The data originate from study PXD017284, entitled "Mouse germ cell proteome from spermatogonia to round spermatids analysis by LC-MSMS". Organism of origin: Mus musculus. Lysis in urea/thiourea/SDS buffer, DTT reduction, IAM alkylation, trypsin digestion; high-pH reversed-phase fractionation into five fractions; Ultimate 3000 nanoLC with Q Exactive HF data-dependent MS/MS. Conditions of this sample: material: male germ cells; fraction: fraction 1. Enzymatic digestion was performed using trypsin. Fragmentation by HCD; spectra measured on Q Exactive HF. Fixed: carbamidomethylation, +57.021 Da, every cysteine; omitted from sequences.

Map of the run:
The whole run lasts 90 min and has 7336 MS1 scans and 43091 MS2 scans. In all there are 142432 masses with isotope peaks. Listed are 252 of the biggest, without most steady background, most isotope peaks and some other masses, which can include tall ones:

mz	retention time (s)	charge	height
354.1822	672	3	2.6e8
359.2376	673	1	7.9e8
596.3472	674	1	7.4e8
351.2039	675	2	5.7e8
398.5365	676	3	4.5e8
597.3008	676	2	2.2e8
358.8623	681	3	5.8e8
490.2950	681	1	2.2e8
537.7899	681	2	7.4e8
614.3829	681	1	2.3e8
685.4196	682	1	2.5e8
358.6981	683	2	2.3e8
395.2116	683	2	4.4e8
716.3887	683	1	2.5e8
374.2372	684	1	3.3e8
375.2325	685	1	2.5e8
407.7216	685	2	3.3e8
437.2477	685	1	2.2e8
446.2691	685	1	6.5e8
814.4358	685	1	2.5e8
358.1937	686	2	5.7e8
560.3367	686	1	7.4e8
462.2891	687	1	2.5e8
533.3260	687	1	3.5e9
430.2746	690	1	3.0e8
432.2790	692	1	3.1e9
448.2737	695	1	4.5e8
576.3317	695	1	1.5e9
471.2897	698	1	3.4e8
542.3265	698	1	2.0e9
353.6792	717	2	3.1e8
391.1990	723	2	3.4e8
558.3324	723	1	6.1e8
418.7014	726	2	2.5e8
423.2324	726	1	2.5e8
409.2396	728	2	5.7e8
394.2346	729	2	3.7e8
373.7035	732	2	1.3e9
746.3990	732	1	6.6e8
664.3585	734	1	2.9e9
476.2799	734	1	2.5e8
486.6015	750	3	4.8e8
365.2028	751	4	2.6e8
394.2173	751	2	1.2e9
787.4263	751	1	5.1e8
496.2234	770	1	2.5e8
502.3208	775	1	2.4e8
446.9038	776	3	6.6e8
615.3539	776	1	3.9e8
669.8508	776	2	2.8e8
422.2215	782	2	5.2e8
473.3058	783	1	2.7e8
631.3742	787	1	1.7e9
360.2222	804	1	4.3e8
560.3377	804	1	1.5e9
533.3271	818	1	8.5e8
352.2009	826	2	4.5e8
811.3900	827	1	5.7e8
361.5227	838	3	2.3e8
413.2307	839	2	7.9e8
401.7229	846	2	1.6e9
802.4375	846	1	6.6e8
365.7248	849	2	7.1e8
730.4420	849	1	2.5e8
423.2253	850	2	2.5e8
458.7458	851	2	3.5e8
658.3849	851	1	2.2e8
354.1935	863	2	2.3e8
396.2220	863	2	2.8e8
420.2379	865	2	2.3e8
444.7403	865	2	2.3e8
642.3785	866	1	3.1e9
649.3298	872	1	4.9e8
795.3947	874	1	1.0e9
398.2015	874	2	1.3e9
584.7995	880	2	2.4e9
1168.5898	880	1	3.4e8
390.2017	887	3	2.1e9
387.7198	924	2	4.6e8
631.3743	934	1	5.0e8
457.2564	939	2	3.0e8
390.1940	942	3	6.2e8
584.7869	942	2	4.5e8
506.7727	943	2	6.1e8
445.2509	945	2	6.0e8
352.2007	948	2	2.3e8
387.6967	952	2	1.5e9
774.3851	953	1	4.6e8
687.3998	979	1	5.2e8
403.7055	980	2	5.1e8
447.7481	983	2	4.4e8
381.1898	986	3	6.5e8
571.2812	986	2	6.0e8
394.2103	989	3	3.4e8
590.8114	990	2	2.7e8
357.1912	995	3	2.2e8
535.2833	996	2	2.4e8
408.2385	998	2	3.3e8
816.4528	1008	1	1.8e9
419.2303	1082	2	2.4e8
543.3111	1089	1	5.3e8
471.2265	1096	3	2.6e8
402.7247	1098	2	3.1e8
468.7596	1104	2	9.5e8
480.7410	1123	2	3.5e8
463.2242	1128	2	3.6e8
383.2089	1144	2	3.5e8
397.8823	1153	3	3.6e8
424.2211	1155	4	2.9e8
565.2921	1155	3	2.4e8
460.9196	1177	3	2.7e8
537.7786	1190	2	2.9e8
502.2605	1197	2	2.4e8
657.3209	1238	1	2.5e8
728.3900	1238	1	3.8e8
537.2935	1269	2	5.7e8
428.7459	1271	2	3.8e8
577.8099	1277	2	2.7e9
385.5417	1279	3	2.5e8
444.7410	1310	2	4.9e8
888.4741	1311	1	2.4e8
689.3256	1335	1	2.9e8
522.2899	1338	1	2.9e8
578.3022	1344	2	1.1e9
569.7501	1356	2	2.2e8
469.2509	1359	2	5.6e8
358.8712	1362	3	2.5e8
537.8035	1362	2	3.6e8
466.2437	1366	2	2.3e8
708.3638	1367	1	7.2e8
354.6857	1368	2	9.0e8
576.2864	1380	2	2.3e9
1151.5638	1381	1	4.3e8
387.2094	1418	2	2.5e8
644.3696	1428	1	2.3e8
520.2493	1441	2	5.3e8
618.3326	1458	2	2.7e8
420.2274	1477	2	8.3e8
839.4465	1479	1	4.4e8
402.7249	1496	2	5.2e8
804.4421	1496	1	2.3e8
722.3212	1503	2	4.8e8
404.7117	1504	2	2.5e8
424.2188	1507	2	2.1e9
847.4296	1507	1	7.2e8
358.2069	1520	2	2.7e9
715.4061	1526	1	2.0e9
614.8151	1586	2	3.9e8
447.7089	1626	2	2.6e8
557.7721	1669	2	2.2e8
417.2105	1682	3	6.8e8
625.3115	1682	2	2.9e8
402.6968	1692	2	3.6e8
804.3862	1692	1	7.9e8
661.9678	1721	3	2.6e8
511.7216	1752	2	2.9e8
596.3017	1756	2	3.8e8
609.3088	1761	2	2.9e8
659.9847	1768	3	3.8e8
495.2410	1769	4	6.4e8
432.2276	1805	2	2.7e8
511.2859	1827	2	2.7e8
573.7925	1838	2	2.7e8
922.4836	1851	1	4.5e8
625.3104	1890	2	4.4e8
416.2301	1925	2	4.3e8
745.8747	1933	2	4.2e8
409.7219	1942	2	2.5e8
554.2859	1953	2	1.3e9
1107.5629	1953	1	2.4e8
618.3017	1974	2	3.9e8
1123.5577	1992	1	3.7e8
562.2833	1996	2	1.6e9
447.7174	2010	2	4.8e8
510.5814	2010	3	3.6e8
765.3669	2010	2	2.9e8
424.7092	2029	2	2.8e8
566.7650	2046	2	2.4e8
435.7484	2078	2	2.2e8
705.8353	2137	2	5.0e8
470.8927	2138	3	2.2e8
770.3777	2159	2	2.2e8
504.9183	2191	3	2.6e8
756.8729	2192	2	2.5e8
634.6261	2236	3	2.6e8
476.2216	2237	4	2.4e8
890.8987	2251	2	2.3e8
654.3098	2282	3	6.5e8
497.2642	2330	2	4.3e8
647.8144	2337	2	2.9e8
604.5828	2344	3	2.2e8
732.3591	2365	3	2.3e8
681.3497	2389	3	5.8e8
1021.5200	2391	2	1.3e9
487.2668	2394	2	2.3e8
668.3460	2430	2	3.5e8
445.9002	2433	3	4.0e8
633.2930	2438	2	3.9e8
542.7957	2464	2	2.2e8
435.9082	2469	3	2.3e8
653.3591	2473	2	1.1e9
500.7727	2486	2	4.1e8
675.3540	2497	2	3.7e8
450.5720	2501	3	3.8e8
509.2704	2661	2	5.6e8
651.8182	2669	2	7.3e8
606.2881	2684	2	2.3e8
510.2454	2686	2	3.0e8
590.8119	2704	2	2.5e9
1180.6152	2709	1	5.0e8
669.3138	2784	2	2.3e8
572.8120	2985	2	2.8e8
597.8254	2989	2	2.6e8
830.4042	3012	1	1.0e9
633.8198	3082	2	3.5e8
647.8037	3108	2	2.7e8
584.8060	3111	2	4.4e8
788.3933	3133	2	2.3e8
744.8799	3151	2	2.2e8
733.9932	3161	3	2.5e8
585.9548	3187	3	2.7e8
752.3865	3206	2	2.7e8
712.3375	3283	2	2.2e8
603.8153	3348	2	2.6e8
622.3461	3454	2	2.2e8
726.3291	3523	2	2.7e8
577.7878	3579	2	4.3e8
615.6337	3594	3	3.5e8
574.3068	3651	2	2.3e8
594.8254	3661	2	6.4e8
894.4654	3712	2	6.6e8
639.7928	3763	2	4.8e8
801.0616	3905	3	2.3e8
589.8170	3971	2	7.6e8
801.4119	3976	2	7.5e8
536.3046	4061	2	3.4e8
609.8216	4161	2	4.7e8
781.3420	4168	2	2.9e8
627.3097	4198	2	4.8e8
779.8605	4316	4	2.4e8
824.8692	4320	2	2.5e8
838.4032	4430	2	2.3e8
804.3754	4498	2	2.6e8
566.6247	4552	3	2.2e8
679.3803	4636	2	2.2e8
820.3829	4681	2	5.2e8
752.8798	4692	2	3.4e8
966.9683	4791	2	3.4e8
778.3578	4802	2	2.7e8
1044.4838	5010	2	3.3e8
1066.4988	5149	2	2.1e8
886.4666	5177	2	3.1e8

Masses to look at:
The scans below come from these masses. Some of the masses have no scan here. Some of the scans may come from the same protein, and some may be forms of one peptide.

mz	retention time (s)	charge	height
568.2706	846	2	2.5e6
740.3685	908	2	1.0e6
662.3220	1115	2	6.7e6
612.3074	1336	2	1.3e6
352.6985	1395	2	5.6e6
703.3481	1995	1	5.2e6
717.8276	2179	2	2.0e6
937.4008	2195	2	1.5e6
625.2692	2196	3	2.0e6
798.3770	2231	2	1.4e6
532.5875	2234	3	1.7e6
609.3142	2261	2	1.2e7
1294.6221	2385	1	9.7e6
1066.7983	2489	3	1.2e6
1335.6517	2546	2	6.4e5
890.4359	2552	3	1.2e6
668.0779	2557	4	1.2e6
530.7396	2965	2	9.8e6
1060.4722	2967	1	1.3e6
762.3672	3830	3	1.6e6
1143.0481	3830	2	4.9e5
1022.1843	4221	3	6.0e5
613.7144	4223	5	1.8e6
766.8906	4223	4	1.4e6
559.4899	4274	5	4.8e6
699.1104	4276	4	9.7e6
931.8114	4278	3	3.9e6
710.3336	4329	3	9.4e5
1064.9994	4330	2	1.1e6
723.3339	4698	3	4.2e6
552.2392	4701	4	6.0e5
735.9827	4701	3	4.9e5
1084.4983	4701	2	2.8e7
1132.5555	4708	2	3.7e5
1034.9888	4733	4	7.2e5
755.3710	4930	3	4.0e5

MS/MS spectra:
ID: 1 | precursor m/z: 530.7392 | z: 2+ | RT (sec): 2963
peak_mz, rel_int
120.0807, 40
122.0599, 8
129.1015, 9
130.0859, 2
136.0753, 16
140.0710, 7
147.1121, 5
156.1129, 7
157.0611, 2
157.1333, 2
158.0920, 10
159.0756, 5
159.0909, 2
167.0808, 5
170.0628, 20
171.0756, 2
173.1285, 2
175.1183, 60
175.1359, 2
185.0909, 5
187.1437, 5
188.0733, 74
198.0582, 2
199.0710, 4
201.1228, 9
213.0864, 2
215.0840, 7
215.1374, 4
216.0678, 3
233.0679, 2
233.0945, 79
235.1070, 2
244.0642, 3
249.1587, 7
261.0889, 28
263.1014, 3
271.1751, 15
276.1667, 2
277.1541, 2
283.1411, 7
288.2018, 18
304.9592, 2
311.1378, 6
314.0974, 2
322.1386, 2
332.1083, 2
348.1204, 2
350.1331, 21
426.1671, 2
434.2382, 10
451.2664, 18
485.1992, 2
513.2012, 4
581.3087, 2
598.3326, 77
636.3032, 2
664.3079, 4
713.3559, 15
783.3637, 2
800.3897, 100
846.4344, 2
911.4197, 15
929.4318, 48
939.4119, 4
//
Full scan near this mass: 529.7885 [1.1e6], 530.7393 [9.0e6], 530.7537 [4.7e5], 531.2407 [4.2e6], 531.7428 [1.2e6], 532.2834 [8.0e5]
Peak assignments: y1 at 175.1183; y2 at 288.2018; y3 at 451.2664; y4 at 598.3326; y5 at 713.3559; y6 at 800.3897; y7 at 929.4318; b2 at 261.0889; b3 at 348.1204; y1-NH3 at 158.0920; y2-NH3 at 271.1751; y3-NH3 at 434.2382; y4-NH3 at 581.3087; y6-NH3 at 783.3637; y7-H2O at 911.4197; a2 at 233.0945; int DF-CO at 235.1070; int YL-CO at 249.1587; int DF at 263.1014; int YL at 277.1541; int FY-CO at 283.1411; int FY at 311.1378; int ESD-H2O at 314.0974; int ESD at 332.1083; int SDF at 350.1331; int DFY at 426.1671; imm F at 120.0807; imm Y at 136.0753
Best match: MESDFYLR [near certain, 99%]

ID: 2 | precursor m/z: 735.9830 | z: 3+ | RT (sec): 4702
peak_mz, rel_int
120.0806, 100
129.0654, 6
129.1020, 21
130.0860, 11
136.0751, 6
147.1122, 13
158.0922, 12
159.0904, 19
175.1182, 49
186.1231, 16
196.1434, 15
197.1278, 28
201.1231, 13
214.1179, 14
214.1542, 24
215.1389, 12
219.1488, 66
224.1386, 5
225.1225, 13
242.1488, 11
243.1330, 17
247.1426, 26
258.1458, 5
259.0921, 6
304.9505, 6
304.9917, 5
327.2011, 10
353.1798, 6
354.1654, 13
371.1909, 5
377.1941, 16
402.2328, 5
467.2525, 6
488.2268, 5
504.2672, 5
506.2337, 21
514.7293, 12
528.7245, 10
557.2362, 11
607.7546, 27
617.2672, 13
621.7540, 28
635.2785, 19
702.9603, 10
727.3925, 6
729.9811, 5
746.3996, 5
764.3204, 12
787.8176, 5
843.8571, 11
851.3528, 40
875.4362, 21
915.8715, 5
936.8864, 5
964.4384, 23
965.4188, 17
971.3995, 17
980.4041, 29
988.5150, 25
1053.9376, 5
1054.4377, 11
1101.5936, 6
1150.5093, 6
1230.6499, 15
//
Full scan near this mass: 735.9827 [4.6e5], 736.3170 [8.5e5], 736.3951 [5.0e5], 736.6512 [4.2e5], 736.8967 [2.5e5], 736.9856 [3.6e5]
Peak assignments: y1 at 175.1182; y3 at 377.1941; y4 at 506.2337; y5 at 635.2785; y6 at 764.3204; y7 at 851.3528; y8 at 964.4384; y10 at 1150.5093; y15^2+ at 936.8864; y16^2+ at 980.4041; y17^2+ at 1053.9376; y17^3+ at 702.9603; b2 at 247.1426; y1-NH3 at 158.0922; y4-H2O at 488.2268; y5-H2O at 617.2672; y16-H2O^2+ at 971.3995; a2 at 219.1488; precursor-H2O^3+ at 729.9811; int LS at 201.1231; int LQ-CO at 214.1542; int EL-CO at 215.1389; int EL-H2O at 225.1225; int LQ at 242.1488; int EL at 243.1330; int EE at 259.0921; imm F at 120.0806; imm W at 159.0904; y17^2+ isotope at 1054.4377
Best match: VFSWLQQEGELSEEEMAR, carrying a calcium ion in place of two protons (+37.947 Da) at an undetermined site [very likely, 90%]

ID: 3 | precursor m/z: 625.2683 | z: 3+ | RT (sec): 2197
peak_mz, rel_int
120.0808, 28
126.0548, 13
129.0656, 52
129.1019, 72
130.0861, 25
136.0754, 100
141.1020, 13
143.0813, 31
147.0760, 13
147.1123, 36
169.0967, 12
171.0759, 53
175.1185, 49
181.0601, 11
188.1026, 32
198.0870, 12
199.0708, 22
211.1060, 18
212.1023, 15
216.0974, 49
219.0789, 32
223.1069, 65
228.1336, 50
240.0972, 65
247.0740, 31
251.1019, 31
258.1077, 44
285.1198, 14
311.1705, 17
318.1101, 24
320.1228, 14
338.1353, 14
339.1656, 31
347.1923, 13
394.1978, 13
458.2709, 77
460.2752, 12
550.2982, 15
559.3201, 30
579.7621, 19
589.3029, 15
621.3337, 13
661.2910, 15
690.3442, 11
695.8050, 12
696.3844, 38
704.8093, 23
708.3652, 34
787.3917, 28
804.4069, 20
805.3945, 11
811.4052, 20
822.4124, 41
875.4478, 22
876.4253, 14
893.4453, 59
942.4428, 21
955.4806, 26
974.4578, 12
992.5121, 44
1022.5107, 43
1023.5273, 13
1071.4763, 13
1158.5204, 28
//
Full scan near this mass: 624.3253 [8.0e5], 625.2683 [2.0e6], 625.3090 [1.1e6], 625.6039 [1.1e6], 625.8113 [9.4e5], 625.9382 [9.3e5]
Peak assignments: y1 at 175.1185; y4 at 458.2709; y5 at 559.3201; y6 at 696.3844; y7 at 811.4052; y8 at 942.4428; y9 at 1071.4763; y10 at 1158.5204; y10^2+ at 579.7621; y11^2+ at 661.2910; y12^2+ at 704.8093; b2 at 216.0974; y12-H2O^2+ at 695.8050; b2-H2O at 198.0870; b2-NH3 at 199.0708; b3-H2O at 285.1198; a2 at 188.1026; int SYS-H2O at 320.1228; int SYS at 338.1353; imm Y at 136.0754
Best match: NTSYSYSEMDHTPVSR [near certain, 99%]
Probably mixed in: EQVANSAFVER, charge 2, m/z 625.31; its peaks: b2 at 258.1077; y4 at 550.2982; y5 at 621.3337; y6 at 708.3652; y7 at 822.4124; y8 at 893.4453; y9 at 992.5121

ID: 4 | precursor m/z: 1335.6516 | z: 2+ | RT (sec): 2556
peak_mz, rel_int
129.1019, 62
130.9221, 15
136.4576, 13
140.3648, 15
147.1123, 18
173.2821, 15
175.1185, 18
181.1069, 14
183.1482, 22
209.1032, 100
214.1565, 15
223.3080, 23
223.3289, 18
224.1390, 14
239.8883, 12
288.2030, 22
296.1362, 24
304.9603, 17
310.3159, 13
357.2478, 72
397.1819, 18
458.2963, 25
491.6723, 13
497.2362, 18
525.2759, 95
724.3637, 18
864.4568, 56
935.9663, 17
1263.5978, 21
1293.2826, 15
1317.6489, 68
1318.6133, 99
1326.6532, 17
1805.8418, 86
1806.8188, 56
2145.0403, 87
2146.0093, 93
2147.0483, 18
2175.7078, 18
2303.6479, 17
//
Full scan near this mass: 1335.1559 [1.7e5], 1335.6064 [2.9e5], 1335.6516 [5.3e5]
Peak assignments: y1 at 175.1185; y12 at 1263.5978; y17 at 1805.8418; y20 at 2145.0403; b2 at 209.1032; b3 at 296.1362; b4 at 397.1819; b5 at 525.2759; b8 at 864.4568; a2 at 181.1069; precursor-NH3^2+ at 1326.6532
Best match: HASTKPELPSQTEAIEQASTESATR isolated at M+1 [very likely, 90%]

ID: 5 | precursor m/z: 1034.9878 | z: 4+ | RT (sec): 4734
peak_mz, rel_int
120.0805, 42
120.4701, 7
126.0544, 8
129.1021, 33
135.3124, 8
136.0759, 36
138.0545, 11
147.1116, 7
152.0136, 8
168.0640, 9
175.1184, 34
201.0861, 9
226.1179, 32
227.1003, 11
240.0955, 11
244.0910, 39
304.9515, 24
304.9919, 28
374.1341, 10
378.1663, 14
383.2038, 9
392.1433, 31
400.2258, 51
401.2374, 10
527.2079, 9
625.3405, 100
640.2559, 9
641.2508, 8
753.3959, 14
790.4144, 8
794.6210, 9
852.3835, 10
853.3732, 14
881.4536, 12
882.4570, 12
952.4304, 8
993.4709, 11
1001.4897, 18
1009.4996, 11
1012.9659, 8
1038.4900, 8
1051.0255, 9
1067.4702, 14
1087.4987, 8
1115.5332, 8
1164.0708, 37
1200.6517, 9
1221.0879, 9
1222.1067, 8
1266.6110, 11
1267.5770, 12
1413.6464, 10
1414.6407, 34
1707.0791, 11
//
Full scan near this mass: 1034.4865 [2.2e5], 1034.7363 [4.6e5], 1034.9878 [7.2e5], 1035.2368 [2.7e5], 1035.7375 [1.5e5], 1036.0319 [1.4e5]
Peak assignments: y1 at 175.1184; y3 at 400.2258; y5 at 625.3405; y6 at 753.3959; y7 at 881.4536; y8 at 1009.4996; y16^2+ at 1001.4897; y17^2+ at 1051.0255; y18^2+ at 1115.5332; y19^2+ at 1164.0708; y20^2+ at 1221.0879; b3 at 244.0910; b19^2+ at 1067.4702; y3-NH3 at 383.2038; y23-H2O^2+ at 1414.6407; b7-NH3 at 640.2559; int EA at 201.0861; int QP at 226.1179; int PE at 227.1003; int DEF-H2O at 374.1341; int DEF at 392.1433; imm F at 120.0805; y7 isotope at 882.4570
Best match: GGEADNLDEFLKEFENPEVPREEQQPQQQQPQPQR isolated at M+2 [very likely, 90%]

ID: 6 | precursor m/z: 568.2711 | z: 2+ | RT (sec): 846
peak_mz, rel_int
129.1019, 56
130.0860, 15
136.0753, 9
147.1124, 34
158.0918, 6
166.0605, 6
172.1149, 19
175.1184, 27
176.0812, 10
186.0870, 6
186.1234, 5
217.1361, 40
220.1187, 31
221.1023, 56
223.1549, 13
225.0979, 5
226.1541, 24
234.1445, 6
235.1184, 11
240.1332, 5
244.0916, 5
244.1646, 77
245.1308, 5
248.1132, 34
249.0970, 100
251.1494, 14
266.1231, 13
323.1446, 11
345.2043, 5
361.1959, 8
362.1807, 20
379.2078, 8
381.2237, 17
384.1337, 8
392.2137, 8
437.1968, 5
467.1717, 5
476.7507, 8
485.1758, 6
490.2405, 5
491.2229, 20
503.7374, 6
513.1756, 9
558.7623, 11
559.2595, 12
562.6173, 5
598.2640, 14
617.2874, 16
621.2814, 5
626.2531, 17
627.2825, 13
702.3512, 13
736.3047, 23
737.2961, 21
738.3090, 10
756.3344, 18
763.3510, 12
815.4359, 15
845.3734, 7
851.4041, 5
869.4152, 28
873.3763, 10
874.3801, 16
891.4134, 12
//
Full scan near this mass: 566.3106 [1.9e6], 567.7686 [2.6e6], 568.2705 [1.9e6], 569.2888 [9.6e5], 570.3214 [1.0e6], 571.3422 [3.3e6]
Peak assignments: y1 at 147.1124; y2 at 234.1445; y4 at 392.2137; y7 at 763.3510; y8 at 891.4134; b2 at 245.1308; y1-H2O at 129.1019; y1-NH3 at 130.0860; y8-NH3 at 874.3801; b5-H2O at 598.2640; a2 at 217.1361
Best match: MLQDQQGTSK [very likely, 90%]
Probably mixed in: QHLEMDHPK, charge 2, m/z 567.77; its peaks: y2 at 244.1646; b2 at 266.1231; b3 at 379.2078; y3 at 381.2237; y6 at 756.3344; y7 at 869.4152

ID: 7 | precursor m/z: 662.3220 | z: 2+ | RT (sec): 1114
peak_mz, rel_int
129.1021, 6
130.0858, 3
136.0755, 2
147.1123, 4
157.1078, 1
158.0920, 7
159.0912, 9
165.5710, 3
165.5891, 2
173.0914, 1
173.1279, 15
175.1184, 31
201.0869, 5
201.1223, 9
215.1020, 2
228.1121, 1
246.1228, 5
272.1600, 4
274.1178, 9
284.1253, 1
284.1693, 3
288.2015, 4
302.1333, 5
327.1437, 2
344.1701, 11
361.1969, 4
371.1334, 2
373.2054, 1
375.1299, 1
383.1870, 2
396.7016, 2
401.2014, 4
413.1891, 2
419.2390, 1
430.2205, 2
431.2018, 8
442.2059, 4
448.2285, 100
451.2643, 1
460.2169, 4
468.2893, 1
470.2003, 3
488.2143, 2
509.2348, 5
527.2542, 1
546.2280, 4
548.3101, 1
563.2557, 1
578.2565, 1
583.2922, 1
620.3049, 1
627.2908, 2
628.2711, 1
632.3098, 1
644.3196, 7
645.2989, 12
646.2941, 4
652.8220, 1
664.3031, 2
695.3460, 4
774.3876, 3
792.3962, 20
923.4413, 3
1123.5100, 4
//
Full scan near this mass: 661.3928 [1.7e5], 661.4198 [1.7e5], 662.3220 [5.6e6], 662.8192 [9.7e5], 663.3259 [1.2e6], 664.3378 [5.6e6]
Peak assignments: y1 at 147.1123; y2 at 284.1693; y4 at 527.2542; y6 at 695.3460; y7 at 792.3962; y7^2+ at 396.7016; y8 at 923.4413; y10 at 1123.5100; b2 at 201.1223; b3 at 272.1600; b4 at 401.2014; y1-H2O at 129.1021; y1-NH3 at 130.0858; y7-H2O at 774.3876; b4-H2O at 383.1870; a2 at 173.1279; a4 at 373.2054; int PPAQD at 509.2348; int PPAQDH at 646.2941
Best match: TVAEMPPAQDHK [very likely, 90%]

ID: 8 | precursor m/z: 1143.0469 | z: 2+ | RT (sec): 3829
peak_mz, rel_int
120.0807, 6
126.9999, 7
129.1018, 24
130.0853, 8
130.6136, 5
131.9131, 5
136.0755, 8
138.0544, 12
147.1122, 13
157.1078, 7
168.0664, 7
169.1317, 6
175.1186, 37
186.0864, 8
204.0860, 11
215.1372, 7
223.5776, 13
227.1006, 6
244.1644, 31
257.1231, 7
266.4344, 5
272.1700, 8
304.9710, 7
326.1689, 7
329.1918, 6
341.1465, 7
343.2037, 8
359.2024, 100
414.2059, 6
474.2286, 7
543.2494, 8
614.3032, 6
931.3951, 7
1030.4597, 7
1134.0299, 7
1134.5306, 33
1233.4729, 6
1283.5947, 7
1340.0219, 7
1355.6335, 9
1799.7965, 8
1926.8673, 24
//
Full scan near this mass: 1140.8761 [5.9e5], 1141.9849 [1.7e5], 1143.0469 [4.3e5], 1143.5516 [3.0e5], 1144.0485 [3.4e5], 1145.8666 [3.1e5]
Peak assignments: y1 at 175.1186; y2 at 272.1700; y3 at 359.2024; y4 at 474.2286; y8 at 931.3951; y9 at 1030.4597; b3 at 414.2059; b4 at 543.2494; y1-H2O at 157.1078; precursor-H2O^2+ at 1134.0299; precursor-NH3^2+ at 1134.5306; int PE at 227.1006
Best match: RQEEAWVIGSVVACPEDSPR [very likely, 90%]

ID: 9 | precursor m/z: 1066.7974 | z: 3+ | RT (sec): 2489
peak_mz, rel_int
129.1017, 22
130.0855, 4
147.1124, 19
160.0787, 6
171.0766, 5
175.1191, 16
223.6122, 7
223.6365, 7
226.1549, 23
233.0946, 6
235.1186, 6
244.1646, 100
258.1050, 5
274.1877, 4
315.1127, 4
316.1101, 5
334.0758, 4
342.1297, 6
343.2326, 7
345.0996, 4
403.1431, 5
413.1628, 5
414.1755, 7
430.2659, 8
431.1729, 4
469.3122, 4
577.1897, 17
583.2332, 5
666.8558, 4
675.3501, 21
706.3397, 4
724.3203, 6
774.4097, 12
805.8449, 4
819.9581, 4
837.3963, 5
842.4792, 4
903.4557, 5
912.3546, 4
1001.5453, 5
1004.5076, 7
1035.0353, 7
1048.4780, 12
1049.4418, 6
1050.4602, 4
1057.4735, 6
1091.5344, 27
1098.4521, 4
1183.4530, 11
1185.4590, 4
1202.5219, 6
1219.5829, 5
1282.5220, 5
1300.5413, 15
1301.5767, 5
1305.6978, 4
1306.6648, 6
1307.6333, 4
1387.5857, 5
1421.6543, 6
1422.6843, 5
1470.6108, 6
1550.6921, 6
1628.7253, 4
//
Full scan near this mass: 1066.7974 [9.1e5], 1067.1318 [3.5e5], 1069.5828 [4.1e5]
Peak assignments: y1 at 147.1124; y2 at 244.1646; y3 at 343.2326; y4 at 430.2659; y6 at 675.3501; y7 at 774.4097; y8 at 903.4557; y9 at 1004.5076; y10 at 1091.5344; y11 at 1219.5829; y13 at 1421.6543; y14 at 1550.6921; b2 at 233.0946; b5 at 577.1897; b8 at 912.3546; b12 at 1300.5413; b13 at 1387.5857; y1-H2O at 129.1017; y1-NH3 at 130.0855; y2-H2O at 226.1549; b11-H2O at 1183.4530; b12-H2O at 1282.5220; b14-H2O at 1470.6108; int PH at 235.1186; int AED at 316.1101; int DND at 345.0996; int SAED at 403.1431
Best match: MTDNDPHTTSTVSTSAEDSQSTEVNMSVPK isolated at M+2 [near certain, 99%]

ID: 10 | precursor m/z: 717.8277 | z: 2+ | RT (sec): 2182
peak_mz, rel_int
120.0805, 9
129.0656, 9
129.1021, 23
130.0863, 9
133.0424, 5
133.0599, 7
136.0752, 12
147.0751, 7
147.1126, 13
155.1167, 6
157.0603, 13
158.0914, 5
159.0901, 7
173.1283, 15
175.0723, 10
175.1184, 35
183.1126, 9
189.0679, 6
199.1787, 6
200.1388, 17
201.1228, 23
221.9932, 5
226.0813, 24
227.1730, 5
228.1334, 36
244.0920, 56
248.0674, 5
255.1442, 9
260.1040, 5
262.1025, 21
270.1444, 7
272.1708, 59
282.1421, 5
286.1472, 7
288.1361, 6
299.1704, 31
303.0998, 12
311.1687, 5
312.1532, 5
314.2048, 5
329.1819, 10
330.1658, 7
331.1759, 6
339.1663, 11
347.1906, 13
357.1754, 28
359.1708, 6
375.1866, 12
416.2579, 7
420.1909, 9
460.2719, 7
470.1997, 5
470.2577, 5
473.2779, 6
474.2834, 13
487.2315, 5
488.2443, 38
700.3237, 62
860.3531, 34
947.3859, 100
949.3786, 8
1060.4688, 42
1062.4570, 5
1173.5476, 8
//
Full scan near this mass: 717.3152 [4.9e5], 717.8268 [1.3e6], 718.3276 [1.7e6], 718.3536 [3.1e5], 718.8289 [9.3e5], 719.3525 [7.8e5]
Peak assignments: y1 at 175.1184; y2 at 272.1708; y4 at 488.2443; y6 at 700.3237; y7 at 860.3531; y8 at 947.3859; y9 at 1060.4688; y10 at 1173.5476; b2 at 175.0723; b3 at 262.1025; b4 at 375.1866; y1-NH3 at 158.0914; y2-NH3 at 255.1442; b2-H2O at 157.0603; b3-H2O at 244.0920; b4-H2O at 357.1754; b5-H2O at 470.2577; a2 at 147.0751; a4 at 347.1906; int SL-CO at 173.1283; int SL-H2O at 183.1126; int LL-CO at 199.1787; int SL at 201.1228; int LL at 227.1730; int SC at 248.0674; int SLL at 314.2048; imm C(cam) at 133.0424
Best match: SSSLLSCPDSEPR [near certain, 99%]

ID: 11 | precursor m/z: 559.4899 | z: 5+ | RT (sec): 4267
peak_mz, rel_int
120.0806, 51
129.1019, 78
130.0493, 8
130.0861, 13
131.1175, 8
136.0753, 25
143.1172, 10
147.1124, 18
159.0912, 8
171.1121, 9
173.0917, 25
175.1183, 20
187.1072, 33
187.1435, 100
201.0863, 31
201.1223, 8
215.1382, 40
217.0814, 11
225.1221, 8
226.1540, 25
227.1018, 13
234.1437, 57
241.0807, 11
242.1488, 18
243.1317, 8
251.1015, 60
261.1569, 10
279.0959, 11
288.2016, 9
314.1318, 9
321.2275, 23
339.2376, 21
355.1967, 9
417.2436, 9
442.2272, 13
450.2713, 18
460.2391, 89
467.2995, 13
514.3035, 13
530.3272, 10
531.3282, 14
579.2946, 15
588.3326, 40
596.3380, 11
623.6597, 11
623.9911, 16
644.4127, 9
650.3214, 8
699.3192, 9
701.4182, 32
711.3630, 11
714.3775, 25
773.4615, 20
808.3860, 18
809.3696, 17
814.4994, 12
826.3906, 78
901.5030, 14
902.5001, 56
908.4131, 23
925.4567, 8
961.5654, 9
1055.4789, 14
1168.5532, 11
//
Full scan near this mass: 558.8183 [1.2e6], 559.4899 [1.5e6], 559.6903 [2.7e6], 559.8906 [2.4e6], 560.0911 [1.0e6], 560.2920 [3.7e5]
Peak assignments: y1 at 147.1124; y2 at 234.1437; y4 at 460.2391; y5 at 588.3326; y6 at 701.4182; y7 at 814.4994; y8 at 961.5654; y12^2+ at 714.3775; y16^3+ at 623.6597; b2 at 226.1540; b3 at 339.2376; b4 at 467.2995; b5 at 596.3380; b6 at 711.3630; b7 at 826.3906; b8 at 925.4567; y1-H2O at 129.1019; y1-NH3 at 130.0861; y3-H2O^2+ at 173.0917; y4-H2O at 442.2272; b3-H2O at 321.2275; b4-NH3 at 450.2713; b7-H2O at 808.3860; b7-NH3 at 809.3696; b16-NH3^2+ at 908.4131; int VA-CO at 143.1172; int VA at 171.1121; int AE at 201.0863; int EI-CO at 215.1382; int ES at 217.0814; int EI-H2O at 225.1221; int PE at 227.1018; int LQ at 242.1488; int EI at 243.1317; int FL at 261.1569; int PES at 314.1318; int KPE at 355.1967; imm F at 120.0806; y16^3+ isotope at 623.9911
Best match: KPLQEDDVAEIQHAEEFLIKPESK [near certain, 99%]

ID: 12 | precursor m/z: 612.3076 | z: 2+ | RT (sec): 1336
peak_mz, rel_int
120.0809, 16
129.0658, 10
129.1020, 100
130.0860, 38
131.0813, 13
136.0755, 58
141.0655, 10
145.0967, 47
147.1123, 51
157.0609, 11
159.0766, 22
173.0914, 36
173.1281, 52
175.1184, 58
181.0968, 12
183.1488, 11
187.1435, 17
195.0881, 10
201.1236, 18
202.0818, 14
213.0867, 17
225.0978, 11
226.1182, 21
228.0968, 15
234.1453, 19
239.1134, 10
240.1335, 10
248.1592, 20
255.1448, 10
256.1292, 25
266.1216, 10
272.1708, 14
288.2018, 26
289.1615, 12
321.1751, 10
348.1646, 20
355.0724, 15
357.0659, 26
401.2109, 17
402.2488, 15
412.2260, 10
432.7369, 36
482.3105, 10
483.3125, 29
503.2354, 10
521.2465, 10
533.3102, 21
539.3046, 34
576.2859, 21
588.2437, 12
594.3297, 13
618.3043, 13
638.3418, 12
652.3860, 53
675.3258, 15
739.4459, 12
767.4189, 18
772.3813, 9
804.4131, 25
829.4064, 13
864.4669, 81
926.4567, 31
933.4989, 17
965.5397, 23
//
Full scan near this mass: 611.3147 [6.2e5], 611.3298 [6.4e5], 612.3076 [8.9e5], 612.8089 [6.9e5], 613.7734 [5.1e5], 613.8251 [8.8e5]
Peak assignments: y1 at 175.1184; y2 at 289.1615; y3 at 402.2488; y4 at 539.3046; y5 at 652.3860; y6 at 767.4189; y7 at 864.4669; y7^2+ at 432.7369; b2 at 159.0766; b2-H2O at 141.0655; b3-H2O at 228.0968; a2 at 131.0813
Best match: ASSNPDLHLNR [near certain, 99%]

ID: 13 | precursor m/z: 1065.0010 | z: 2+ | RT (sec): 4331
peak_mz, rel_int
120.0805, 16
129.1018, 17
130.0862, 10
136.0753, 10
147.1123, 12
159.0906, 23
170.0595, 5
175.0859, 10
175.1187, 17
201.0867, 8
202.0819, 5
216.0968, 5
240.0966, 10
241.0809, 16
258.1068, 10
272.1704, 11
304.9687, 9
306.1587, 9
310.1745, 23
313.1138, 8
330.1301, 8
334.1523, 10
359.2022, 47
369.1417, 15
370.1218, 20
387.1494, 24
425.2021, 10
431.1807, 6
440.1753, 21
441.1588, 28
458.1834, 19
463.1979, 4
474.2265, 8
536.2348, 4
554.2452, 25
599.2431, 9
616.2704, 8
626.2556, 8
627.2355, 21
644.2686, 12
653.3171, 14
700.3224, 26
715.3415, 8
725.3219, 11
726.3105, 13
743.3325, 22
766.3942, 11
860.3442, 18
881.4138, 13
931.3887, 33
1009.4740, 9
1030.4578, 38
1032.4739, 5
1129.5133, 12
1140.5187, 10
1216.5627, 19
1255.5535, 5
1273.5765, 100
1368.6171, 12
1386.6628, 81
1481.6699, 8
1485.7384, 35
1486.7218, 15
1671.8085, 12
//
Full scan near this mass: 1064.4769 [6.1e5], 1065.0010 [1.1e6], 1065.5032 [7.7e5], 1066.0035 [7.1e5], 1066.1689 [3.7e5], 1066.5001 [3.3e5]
Relative to scan 8, this peptide measures about 156.09 Da lighter. The peaks in common include scan 8's y1, y2, y3, y4, y8 and y9. Shifted by that mass: scan 8's b3 to 258.1068 (b2 here), b4 to 387.1494 (b3 here).
Peak assignments: y1 at 175.1187; y2 at 272.1704; y3 at 359.2022; y4 at 474.2265; y6 at 700.3224; y7 at 860.3442; y8 at 931.3887; y9 at 1030.4578; y11 at 1216.5627; y12 at 1273.5765; y13 at 1386.6628; y14 at 1485.7384; y15 at 1671.8085; b2 at 258.1068; b3 at 387.1494; b4 at 458.1834; b5 at 644.2686; b6 at 743.3325; b2-H2O at 240.0966; b2-NH3 at 241.0809; b3-H2O at 369.1417; b3-NH3 at 370.1218; b4-H2O at 440.1753; b4-NH3 at 441.1588; b5-H2O at 626.2556; b5-NH3 at 627.2355; b6-H2O at 725.3219; b6-NH3 at 726.3105; a5 at 616.2704; a6 at 715.3415; int EA at 201.0867; int EEA at 330.1301; imm W at 159.0906
Best match: QEEAWVIGSVVACPEDSPR [near certain, 99%]
Probably mixed in: TSQNSELNNMQDLVEDYK, charge 2, m/z 1064.47; its peaks: y1 at 147.1123; y2 at 310.1745; y3 at 425.2021; y4 at 554.2452; y6 at 766.3942; y8 at 1009.4740; y9 at 1140.5187

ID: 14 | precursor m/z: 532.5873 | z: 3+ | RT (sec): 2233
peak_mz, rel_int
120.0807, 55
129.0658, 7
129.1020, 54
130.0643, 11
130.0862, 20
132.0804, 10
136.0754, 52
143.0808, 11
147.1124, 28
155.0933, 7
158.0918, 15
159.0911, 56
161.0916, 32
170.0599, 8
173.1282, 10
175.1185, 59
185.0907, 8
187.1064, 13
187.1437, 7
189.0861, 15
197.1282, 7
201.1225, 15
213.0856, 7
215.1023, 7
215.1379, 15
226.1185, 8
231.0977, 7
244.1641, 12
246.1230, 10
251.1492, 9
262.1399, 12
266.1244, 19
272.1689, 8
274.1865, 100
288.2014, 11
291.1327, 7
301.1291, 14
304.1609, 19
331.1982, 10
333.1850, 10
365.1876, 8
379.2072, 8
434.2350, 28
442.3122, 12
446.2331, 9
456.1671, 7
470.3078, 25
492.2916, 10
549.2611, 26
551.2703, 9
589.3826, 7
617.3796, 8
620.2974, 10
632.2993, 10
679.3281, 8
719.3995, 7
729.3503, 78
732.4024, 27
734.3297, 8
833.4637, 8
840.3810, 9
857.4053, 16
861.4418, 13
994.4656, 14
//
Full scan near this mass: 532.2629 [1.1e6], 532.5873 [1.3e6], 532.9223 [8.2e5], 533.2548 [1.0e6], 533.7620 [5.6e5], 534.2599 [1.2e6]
Peak assignments: y1 at 175.1185; y2 at 274.1865; y4 at 446.2331; y6 at 632.2993; y7 at 729.3503; y8 at 857.4053; y9 at 994.4656; b2 at 189.0861; y1-NH3 at 158.0918; y8-NH3 at 840.3810; a2 at 161.0916; int IHQ at 379.2072; int PGEGD at 456.1671; int WNIH at 551.2703; imm W at 159.0911
Best match: TSWNIHQPGEGDVR [near certain, 99%]

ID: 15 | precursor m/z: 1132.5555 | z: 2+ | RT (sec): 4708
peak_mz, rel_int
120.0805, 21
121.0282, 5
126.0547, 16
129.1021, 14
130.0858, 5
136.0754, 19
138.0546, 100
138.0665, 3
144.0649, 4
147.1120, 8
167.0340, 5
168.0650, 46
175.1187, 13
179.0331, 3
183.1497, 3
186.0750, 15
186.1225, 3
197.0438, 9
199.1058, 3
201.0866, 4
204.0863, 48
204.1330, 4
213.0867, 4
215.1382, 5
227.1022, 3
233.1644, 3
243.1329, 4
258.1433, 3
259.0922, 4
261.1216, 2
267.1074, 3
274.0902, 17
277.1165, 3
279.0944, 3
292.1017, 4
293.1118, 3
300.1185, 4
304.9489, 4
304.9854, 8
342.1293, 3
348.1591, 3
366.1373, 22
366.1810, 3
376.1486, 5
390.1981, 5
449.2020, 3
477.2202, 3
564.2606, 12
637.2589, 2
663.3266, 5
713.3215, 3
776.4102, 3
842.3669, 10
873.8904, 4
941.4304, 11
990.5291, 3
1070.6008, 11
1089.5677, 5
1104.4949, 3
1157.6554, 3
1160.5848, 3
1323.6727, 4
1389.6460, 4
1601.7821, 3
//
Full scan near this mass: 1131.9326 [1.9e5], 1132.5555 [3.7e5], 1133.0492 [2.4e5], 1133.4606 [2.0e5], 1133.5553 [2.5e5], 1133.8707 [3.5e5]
Peak assignments: y1 at 147.1120; y2 at 204.1330; y4 at 390.1981; y6 at 564.2606; y7 at 663.3266; y8 at 776.4102; y11 at 1089.5677; y13 at 1323.6727; b2 at 201.0866; b3 at 348.1591; b6 at 713.3215; b7 at 842.3669; b8 at 941.4304; b9 at 1104.4949; b14 at 1601.7821; y1-H2O at 129.1021; y1-NH3 at 130.0858; y2-H2O at 186.1225; int YAVD at 449.2020; imm F at 120.0805; imm Y at 136.0754
Best match: AEFEVHEVYAVDVLVSSGEGK [near certain, 99%]

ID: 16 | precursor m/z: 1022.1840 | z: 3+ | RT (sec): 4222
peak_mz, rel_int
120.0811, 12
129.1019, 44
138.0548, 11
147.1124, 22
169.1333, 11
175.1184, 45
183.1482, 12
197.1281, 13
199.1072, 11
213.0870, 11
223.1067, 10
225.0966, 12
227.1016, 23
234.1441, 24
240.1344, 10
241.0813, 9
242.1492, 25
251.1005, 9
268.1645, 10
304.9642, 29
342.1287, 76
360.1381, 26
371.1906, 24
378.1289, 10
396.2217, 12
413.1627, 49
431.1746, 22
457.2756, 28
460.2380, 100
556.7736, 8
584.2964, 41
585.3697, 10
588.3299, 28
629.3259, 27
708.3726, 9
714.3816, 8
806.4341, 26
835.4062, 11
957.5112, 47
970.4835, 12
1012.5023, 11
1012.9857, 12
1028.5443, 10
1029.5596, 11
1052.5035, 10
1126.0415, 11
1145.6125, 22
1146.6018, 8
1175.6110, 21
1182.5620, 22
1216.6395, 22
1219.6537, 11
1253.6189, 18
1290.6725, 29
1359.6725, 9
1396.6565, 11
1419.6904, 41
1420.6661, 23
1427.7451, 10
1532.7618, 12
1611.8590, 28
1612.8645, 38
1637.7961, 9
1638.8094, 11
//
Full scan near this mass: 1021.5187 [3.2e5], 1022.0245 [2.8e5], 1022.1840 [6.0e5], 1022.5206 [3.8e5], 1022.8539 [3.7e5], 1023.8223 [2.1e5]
Compared with scan 11, this peptide measures about 271.12 Da heavier. Shared peaks include scan 11's y1, y2, y4, y5 and y12^2+.
Peak assignments: y1 at 147.1124; y2 at 234.1441; y4 at 460.2380; y5 at 588.3299; y10 at 1219.6537; y11 at 1290.6725; y12 at 1427.7451; y12^2+ at 714.3816; b12 at 1396.6565; b14 at 1637.7961; b18^2+ at 1052.5035; b19^2+ at 1126.0415; b20^2+ at 1182.5620; y1-H2O at 129.1019; int LQE at 371.1906; imm F at 120.0811; b14 isotope at 1638.8094
Best match: DRKPLQEDDVAEIQHAEEFLIKPESK [very likely, 90%]

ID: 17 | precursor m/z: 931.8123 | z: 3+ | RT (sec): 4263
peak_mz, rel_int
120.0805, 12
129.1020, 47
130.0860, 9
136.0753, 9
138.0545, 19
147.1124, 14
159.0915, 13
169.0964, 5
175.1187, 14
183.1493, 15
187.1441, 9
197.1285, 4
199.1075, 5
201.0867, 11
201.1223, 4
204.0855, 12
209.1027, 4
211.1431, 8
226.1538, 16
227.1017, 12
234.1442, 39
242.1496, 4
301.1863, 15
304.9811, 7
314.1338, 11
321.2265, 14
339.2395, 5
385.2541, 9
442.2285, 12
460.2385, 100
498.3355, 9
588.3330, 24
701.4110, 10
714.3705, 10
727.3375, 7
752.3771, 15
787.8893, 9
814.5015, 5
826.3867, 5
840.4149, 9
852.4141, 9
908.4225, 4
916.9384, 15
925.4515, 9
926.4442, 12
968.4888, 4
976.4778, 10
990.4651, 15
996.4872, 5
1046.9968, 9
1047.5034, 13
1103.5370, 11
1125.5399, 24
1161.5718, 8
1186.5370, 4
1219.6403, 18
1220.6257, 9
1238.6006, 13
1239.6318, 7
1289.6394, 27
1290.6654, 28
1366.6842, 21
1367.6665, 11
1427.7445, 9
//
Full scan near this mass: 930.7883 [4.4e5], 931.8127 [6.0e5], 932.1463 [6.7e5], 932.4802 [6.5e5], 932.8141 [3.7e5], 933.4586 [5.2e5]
Same neutral mass as scan 11, in a different charge state and at about the same time. The peaks in common include scan 11's b8, y1, y2, y4, y5, y6, y7 and y12^2+.
Peak assignments: y1 at 147.1124; y2 at 234.1442; y4 at 460.2385; y5 at 588.3330; y6 at 701.4110; y7 at 814.5015; y10 at 1219.6403; y11 at 1290.6654; y12 at 1427.7445; y12^2+ at 714.3705; b2 at 226.1538; b3 at 339.2395; b7 at 826.3867; b8 at 925.4515; b9 at 996.4872; b10 at 1125.5399; b11 at 1238.6006; b12 at 1366.6842; b13^2+ at 752.3771; b14^2+ at 787.8893; b15^2+ at 852.4141; b16^2+ at 916.9384; b17^2+ at 990.4651; b18^2+ at 1046.9968; b19^2+ at 1103.5370; y1-H2O at 129.1020; y1-NH3 at 130.0860; y4-H2O at 442.2285; b3-H2O at 321.2265; b8-NH3 at 908.4225; b11-H2O at 1220.6257; int PL-CO at 183.1493; int PE-CO at 199.1075; int AE at 201.0867; int HA at 209.1027; int PL at 211.1431; int PE at 227.1017; int LQ at 242.1496; int PES at 314.1338; imm F at 120.0805; b18^2+ isotope at 1047.5034
Best match: KPLQEDDVAEIQHAEEFLIKPESK [near certain, 99%]

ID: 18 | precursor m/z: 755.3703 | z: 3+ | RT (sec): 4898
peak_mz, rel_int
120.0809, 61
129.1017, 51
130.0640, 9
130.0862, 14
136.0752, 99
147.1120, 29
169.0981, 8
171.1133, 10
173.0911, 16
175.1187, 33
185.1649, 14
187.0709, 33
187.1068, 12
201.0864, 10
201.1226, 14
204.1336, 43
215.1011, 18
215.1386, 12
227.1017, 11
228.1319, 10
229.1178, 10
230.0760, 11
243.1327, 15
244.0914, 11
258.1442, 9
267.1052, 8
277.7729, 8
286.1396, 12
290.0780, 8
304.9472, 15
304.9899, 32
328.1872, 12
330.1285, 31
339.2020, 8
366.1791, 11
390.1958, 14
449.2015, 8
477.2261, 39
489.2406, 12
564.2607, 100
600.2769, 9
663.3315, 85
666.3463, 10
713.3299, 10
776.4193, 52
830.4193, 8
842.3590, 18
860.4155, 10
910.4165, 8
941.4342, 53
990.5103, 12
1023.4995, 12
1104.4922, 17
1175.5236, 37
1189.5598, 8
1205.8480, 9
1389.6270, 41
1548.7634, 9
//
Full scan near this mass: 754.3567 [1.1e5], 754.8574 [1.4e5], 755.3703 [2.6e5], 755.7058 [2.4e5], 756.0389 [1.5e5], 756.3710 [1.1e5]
Same neutral mass as scan 15, at another charge, but 3 min later. Shared peaks include scan 15's b8, b9, y1, y2, y4, y6, y7 and y8.
Peak assignments: y1 at 147.1120; y2 at 204.1336; y4 at 390.1958; y5 at 477.2261; y6 at 564.2607; y7 at 663.3315; y8 at 776.4193; y10 at 990.5103; b2 at 201.0864; b6 at 713.3299; b7 at 842.3590; b8 at 941.4342; b9 at 1104.4922; b10 at 1175.5236; b12 at 1389.6270; y1-H2O at 129.1017; y1-NH3 at 130.0862; y2-NH3 at 187.1068; y19-H2O^2+ at 1023.4995; a2 at 173.0911; int AV at 171.1133; int GE at 187.0709; int EV-CO at 201.1226; int VD at 215.1011; int EV at 229.1178; int GEG at 244.0914; int AVD at 286.1396; int DVL at 328.1872; int EVH at 366.1791; int YAVD at 449.2015; imm F at 120.0809; imm Y at 136.0752
Best match: AEFEVHEVYAVDVLVSSGEGK [near certain, 98%]

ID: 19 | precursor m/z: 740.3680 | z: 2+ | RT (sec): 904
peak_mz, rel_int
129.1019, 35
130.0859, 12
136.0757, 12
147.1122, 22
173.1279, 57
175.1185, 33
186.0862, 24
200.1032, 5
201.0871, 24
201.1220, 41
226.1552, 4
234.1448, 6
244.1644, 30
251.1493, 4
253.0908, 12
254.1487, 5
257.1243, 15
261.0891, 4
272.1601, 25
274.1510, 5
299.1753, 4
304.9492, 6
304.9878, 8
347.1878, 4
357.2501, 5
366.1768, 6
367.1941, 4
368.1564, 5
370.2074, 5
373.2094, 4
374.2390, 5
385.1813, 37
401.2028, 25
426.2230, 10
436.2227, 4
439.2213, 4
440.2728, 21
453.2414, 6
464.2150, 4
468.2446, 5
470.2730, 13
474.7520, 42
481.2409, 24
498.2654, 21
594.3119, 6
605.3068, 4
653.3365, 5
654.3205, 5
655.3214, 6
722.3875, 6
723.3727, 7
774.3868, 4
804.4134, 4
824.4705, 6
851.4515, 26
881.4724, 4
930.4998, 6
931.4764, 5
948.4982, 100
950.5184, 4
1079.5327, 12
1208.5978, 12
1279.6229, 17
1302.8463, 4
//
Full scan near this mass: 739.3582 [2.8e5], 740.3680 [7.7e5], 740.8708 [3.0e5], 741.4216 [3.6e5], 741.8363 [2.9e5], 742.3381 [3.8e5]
Compared with scan 7, the neutral mass is about 156.09 Da heavier. The peaks in common include that scan's b2, b3 and b4. Shifted by that mass, divided by the ion's charge: that scan's y2 to 440.2728 (y3 here), y6 to 851.4515 (y7 here), y7 to 948.4982 (y8 here), y7^2+ to 474.7520 (y8^2+ here), y8 to 1079.5327 (y9 here).
Peak assignments: y1 at 175.1185; y3 at 440.2728; y7 at 851.4515; y7^2+ at 426.2230; y8 at 948.4982; y8^2+ at 474.7520; y9 at 1079.5327; y10 at 1208.5978; y11 at 1279.6229; b2 at 201.1220; b3 at 272.1601; b4 at 401.2028; y8-H2O at 930.4998; y8-NH3 at 931.4764; b3-H2O at 254.1487; a2 at 173.1279; a3 at 244.1644; a4 at 373.2094; int AQ at 200.1032; int AE at 201.0871; int DH at 253.0908; int EM at 261.0891
Best match: TVAEMPPAQDHKR [near certain, 99%]

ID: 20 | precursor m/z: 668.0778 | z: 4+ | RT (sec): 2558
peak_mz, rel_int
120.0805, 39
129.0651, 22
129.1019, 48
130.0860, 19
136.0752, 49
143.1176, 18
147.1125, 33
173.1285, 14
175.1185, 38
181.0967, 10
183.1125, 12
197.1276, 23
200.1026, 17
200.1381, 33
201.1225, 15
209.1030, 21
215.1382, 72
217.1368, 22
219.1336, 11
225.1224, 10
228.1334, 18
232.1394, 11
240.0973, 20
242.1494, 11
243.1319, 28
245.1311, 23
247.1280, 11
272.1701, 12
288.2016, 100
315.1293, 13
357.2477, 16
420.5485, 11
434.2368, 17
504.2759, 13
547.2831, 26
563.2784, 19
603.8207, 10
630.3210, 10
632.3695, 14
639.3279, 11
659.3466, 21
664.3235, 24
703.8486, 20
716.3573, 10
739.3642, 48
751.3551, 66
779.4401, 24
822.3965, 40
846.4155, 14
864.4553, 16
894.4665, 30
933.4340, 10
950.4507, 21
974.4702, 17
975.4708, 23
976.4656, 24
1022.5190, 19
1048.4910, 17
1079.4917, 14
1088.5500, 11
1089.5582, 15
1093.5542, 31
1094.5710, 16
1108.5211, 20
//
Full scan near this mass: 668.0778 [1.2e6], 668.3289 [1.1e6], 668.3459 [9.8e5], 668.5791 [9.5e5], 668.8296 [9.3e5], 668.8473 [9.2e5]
Peak assignments: y1 at 175.1185; y4 at 434.2368; y5 at 563.2784; y6 at 664.3235; y7 at 751.3551; y8 at 822.3965; y9 at 950.4507; y10 at 1079.4917; b2 at 209.1030; b8 at 864.4553; b12^2+ at 639.3279; b13^2+ at 703.8486; b14^2+ at 739.3642; y9-NH3 at 933.4340; b12-H2O^2+ at 630.3210
Best match: HASTKPELPSQTEAIEQASTESATR [near certain, 99%]

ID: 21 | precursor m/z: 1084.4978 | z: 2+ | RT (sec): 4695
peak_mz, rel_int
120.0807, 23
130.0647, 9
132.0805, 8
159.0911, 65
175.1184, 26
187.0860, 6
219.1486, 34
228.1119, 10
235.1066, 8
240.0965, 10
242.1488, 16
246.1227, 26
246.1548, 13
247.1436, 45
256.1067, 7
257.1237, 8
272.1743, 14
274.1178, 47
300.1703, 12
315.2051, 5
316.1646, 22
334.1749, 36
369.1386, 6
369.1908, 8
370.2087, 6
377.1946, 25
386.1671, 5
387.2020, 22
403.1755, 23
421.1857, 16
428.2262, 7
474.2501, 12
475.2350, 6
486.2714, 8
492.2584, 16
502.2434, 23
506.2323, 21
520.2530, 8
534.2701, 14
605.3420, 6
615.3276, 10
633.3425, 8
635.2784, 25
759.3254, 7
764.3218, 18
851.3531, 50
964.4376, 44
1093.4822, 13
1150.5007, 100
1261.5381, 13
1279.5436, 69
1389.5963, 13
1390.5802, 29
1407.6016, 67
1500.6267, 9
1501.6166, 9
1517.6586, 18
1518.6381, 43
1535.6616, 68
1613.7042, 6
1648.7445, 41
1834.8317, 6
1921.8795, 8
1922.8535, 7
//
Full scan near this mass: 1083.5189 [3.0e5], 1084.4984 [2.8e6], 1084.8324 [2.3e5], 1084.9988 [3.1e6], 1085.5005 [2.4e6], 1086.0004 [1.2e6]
Compared with scan 2, the neutral mass is about 37.95 Da lighter. The peaks in common include scan 2's y1, y3, y4, y5, y6, y7, y8 and y10.
Peak assignments: y1 at 175.1184; y2 at 246.1548; y3 at 377.1946; y4 at 506.2323; y5 at 635.2784; y6 at 764.3218; y7 at 851.3531; y8 at 964.4376; y9 at 1093.4822; y10 at 1150.5007; y11 at 1279.5436; y12 at 1407.6016; y13 at 1535.6616; y14 at 1648.7445; y15 at 1834.8317; b2 at 247.1436; b3 at 334.1749; b4 at 520.2530; b5 at 633.3425; b16 at 1922.8535; y11-H2O at 1261.5381; y12-H2O at 1389.5963; y12-NH3 at 1390.5802; y13-H2O at 1517.6586; y13-NH3 at 1518.6381; y13-H2O^2+ at 759.3254; b3-H2O at 316.1646; b4-H2O at 502.2434; b5-H2O at 615.3276; a2 at 219.1486; a4 at 492.2584; a5 at 605.3420; int FS at 235.1066; int LQ at 242.1488; int SW-CO at 246.1227; int SW-H2O at 256.1067; int QQ at 257.1237; int WL-CO at 272.1743; int SW at 274.1178; int WL at 300.1703; int SWL-H2O at 369.1908; int LQQ at 370.2087; int QQE at 386.1671; int SWL at 387.2020; int FSW-H2O at 403.1755; int FSW at 421.1857; int WLQ at 428.2262; int FSWL at 534.2701; imm F at 120.0807; imm W at 159.0911
Best match: VFSWLQQEGELSEEEMAR [near certain, 99%]

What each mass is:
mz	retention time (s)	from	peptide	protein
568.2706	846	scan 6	MLQDQQGTSK	Pnpla7
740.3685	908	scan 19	TVAEMPPAQDHKR	Gart
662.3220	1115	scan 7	TVAEMPPAQDHK	Gart
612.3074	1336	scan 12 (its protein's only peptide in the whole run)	ASSNPDLHLNR	Ttc5 (rests on one peptide)
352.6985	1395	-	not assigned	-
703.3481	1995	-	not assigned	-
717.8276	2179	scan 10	SSSLLSCPDSEPR	Dcaf6
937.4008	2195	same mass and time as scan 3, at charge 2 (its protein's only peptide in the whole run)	NTSYSYSEMDHTPVSR	Senp7 (rests on one peptide)
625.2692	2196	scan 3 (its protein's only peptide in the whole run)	NTSYSYSEMDHTPVSR	Senp7 (rests on one peptide)
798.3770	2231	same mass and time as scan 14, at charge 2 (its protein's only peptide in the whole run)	TSWNIHQPGEGDVR	Mthfs (rests on one peptide)
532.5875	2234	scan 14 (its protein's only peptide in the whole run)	TSWNIHQPGEGDVR	Mthfs (rests on one peptide)
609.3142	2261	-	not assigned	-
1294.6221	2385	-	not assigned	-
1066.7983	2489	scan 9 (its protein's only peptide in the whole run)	MTDNDPHTTSTVSTSAEDSQSTEVNMSVPK isolated at M+2	Senp7 (rests on one peptide)
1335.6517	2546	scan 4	HASTKPELPSQTEAIEQASTESATR isolated at M+1	Dcaf6
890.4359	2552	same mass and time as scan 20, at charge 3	HASTKPELPSQTEAIEQASTESATR	Dcaf6
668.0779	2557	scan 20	HASTKPELPSQTEAIEQASTESATR	Dcaf6
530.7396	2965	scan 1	MESDFYLR	Magoh
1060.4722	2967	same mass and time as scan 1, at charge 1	MESDFYLR	Magoh
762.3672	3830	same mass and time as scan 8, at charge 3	RQEEAWVIGSVVACPEDSPR	Gart
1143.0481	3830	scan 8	RQEEAWVIGSVVACPEDSPR	Gart
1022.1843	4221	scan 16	DRKPLQEDDVAEIQHAEEFLIKPESK	Dkc1
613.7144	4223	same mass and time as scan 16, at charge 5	DRKPLQEDDVAEIQHAEEFLIKPESK	Dkc1
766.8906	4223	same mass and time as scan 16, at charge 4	DRKPLQEDDVAEIQHAEEFLIKPESK	Dkc1
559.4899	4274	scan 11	KPLQEDDVAEIQHAEEFLIKPESK	Dkc1
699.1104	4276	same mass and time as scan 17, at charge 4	KPLQEDDVAEIQHAEEFLIKPESK	Dkc1
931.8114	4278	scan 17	KPLQEDDVAEIQHAEEFLIKPESK	Dkc1
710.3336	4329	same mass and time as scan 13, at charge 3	QEEAWVIGSVVACPEDSPR	Gart
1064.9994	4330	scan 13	QEEAWVIGSVVACPEDSPR	Gart
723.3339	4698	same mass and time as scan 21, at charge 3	VFSWLQQEGELSEEEMAR	Gart
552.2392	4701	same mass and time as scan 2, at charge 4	VFSWLQQEGELSEEEMAR plus a calcium ion in place of two protons (+37.947 Da), site not determined	Gart
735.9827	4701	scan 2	VFSWLQQEGELSEEEMAR with a calcium ion in place of two protons (+37.947 Da) (unlocalised)	Gart
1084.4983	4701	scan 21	VFSWLQQEGELSEEEMAR	Gart
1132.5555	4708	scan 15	AEFEVHEVYAVDVLVSSGEGK	Pa2g4
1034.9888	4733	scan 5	GGEADNLDEFLKEFENPEVPREEQQPQQQQPQPQR isolated at M+2	Rad21
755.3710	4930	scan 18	AEFEVHEVYAVDVLVSSGEGK	Pa2g4

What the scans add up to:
- Scans 2, 7, 8, 13, 19 and 21: 5 peptides of Trifunctional purine biosynthetic protein adenosine-3 (Gart, Q64737). These scans cover residues 208-220, 712-729 and 756-775 of its 1010 residues.
- Scans 3 and 9: 2 peptides of Sentrin-specific protease 7 (Senp7, Q8BUH8). These scans cover residues 277-292 and 885-914 of its 1037 residues.
- Scans 4, 10 and 20: 2 peptides of DDB1- and CUL4-associated factor 6 (Dcaf6, Q9DC22). These scans cover residues 432-444 and 613-637 of its 876 residues.
- Scans 11, 16 and 17: 2 peptides of H/ACA ribonucleoprotein complex subunit DKC1 (Dkc1, Q9ESX5). These scans cover residues 18-43 of its 509 residues.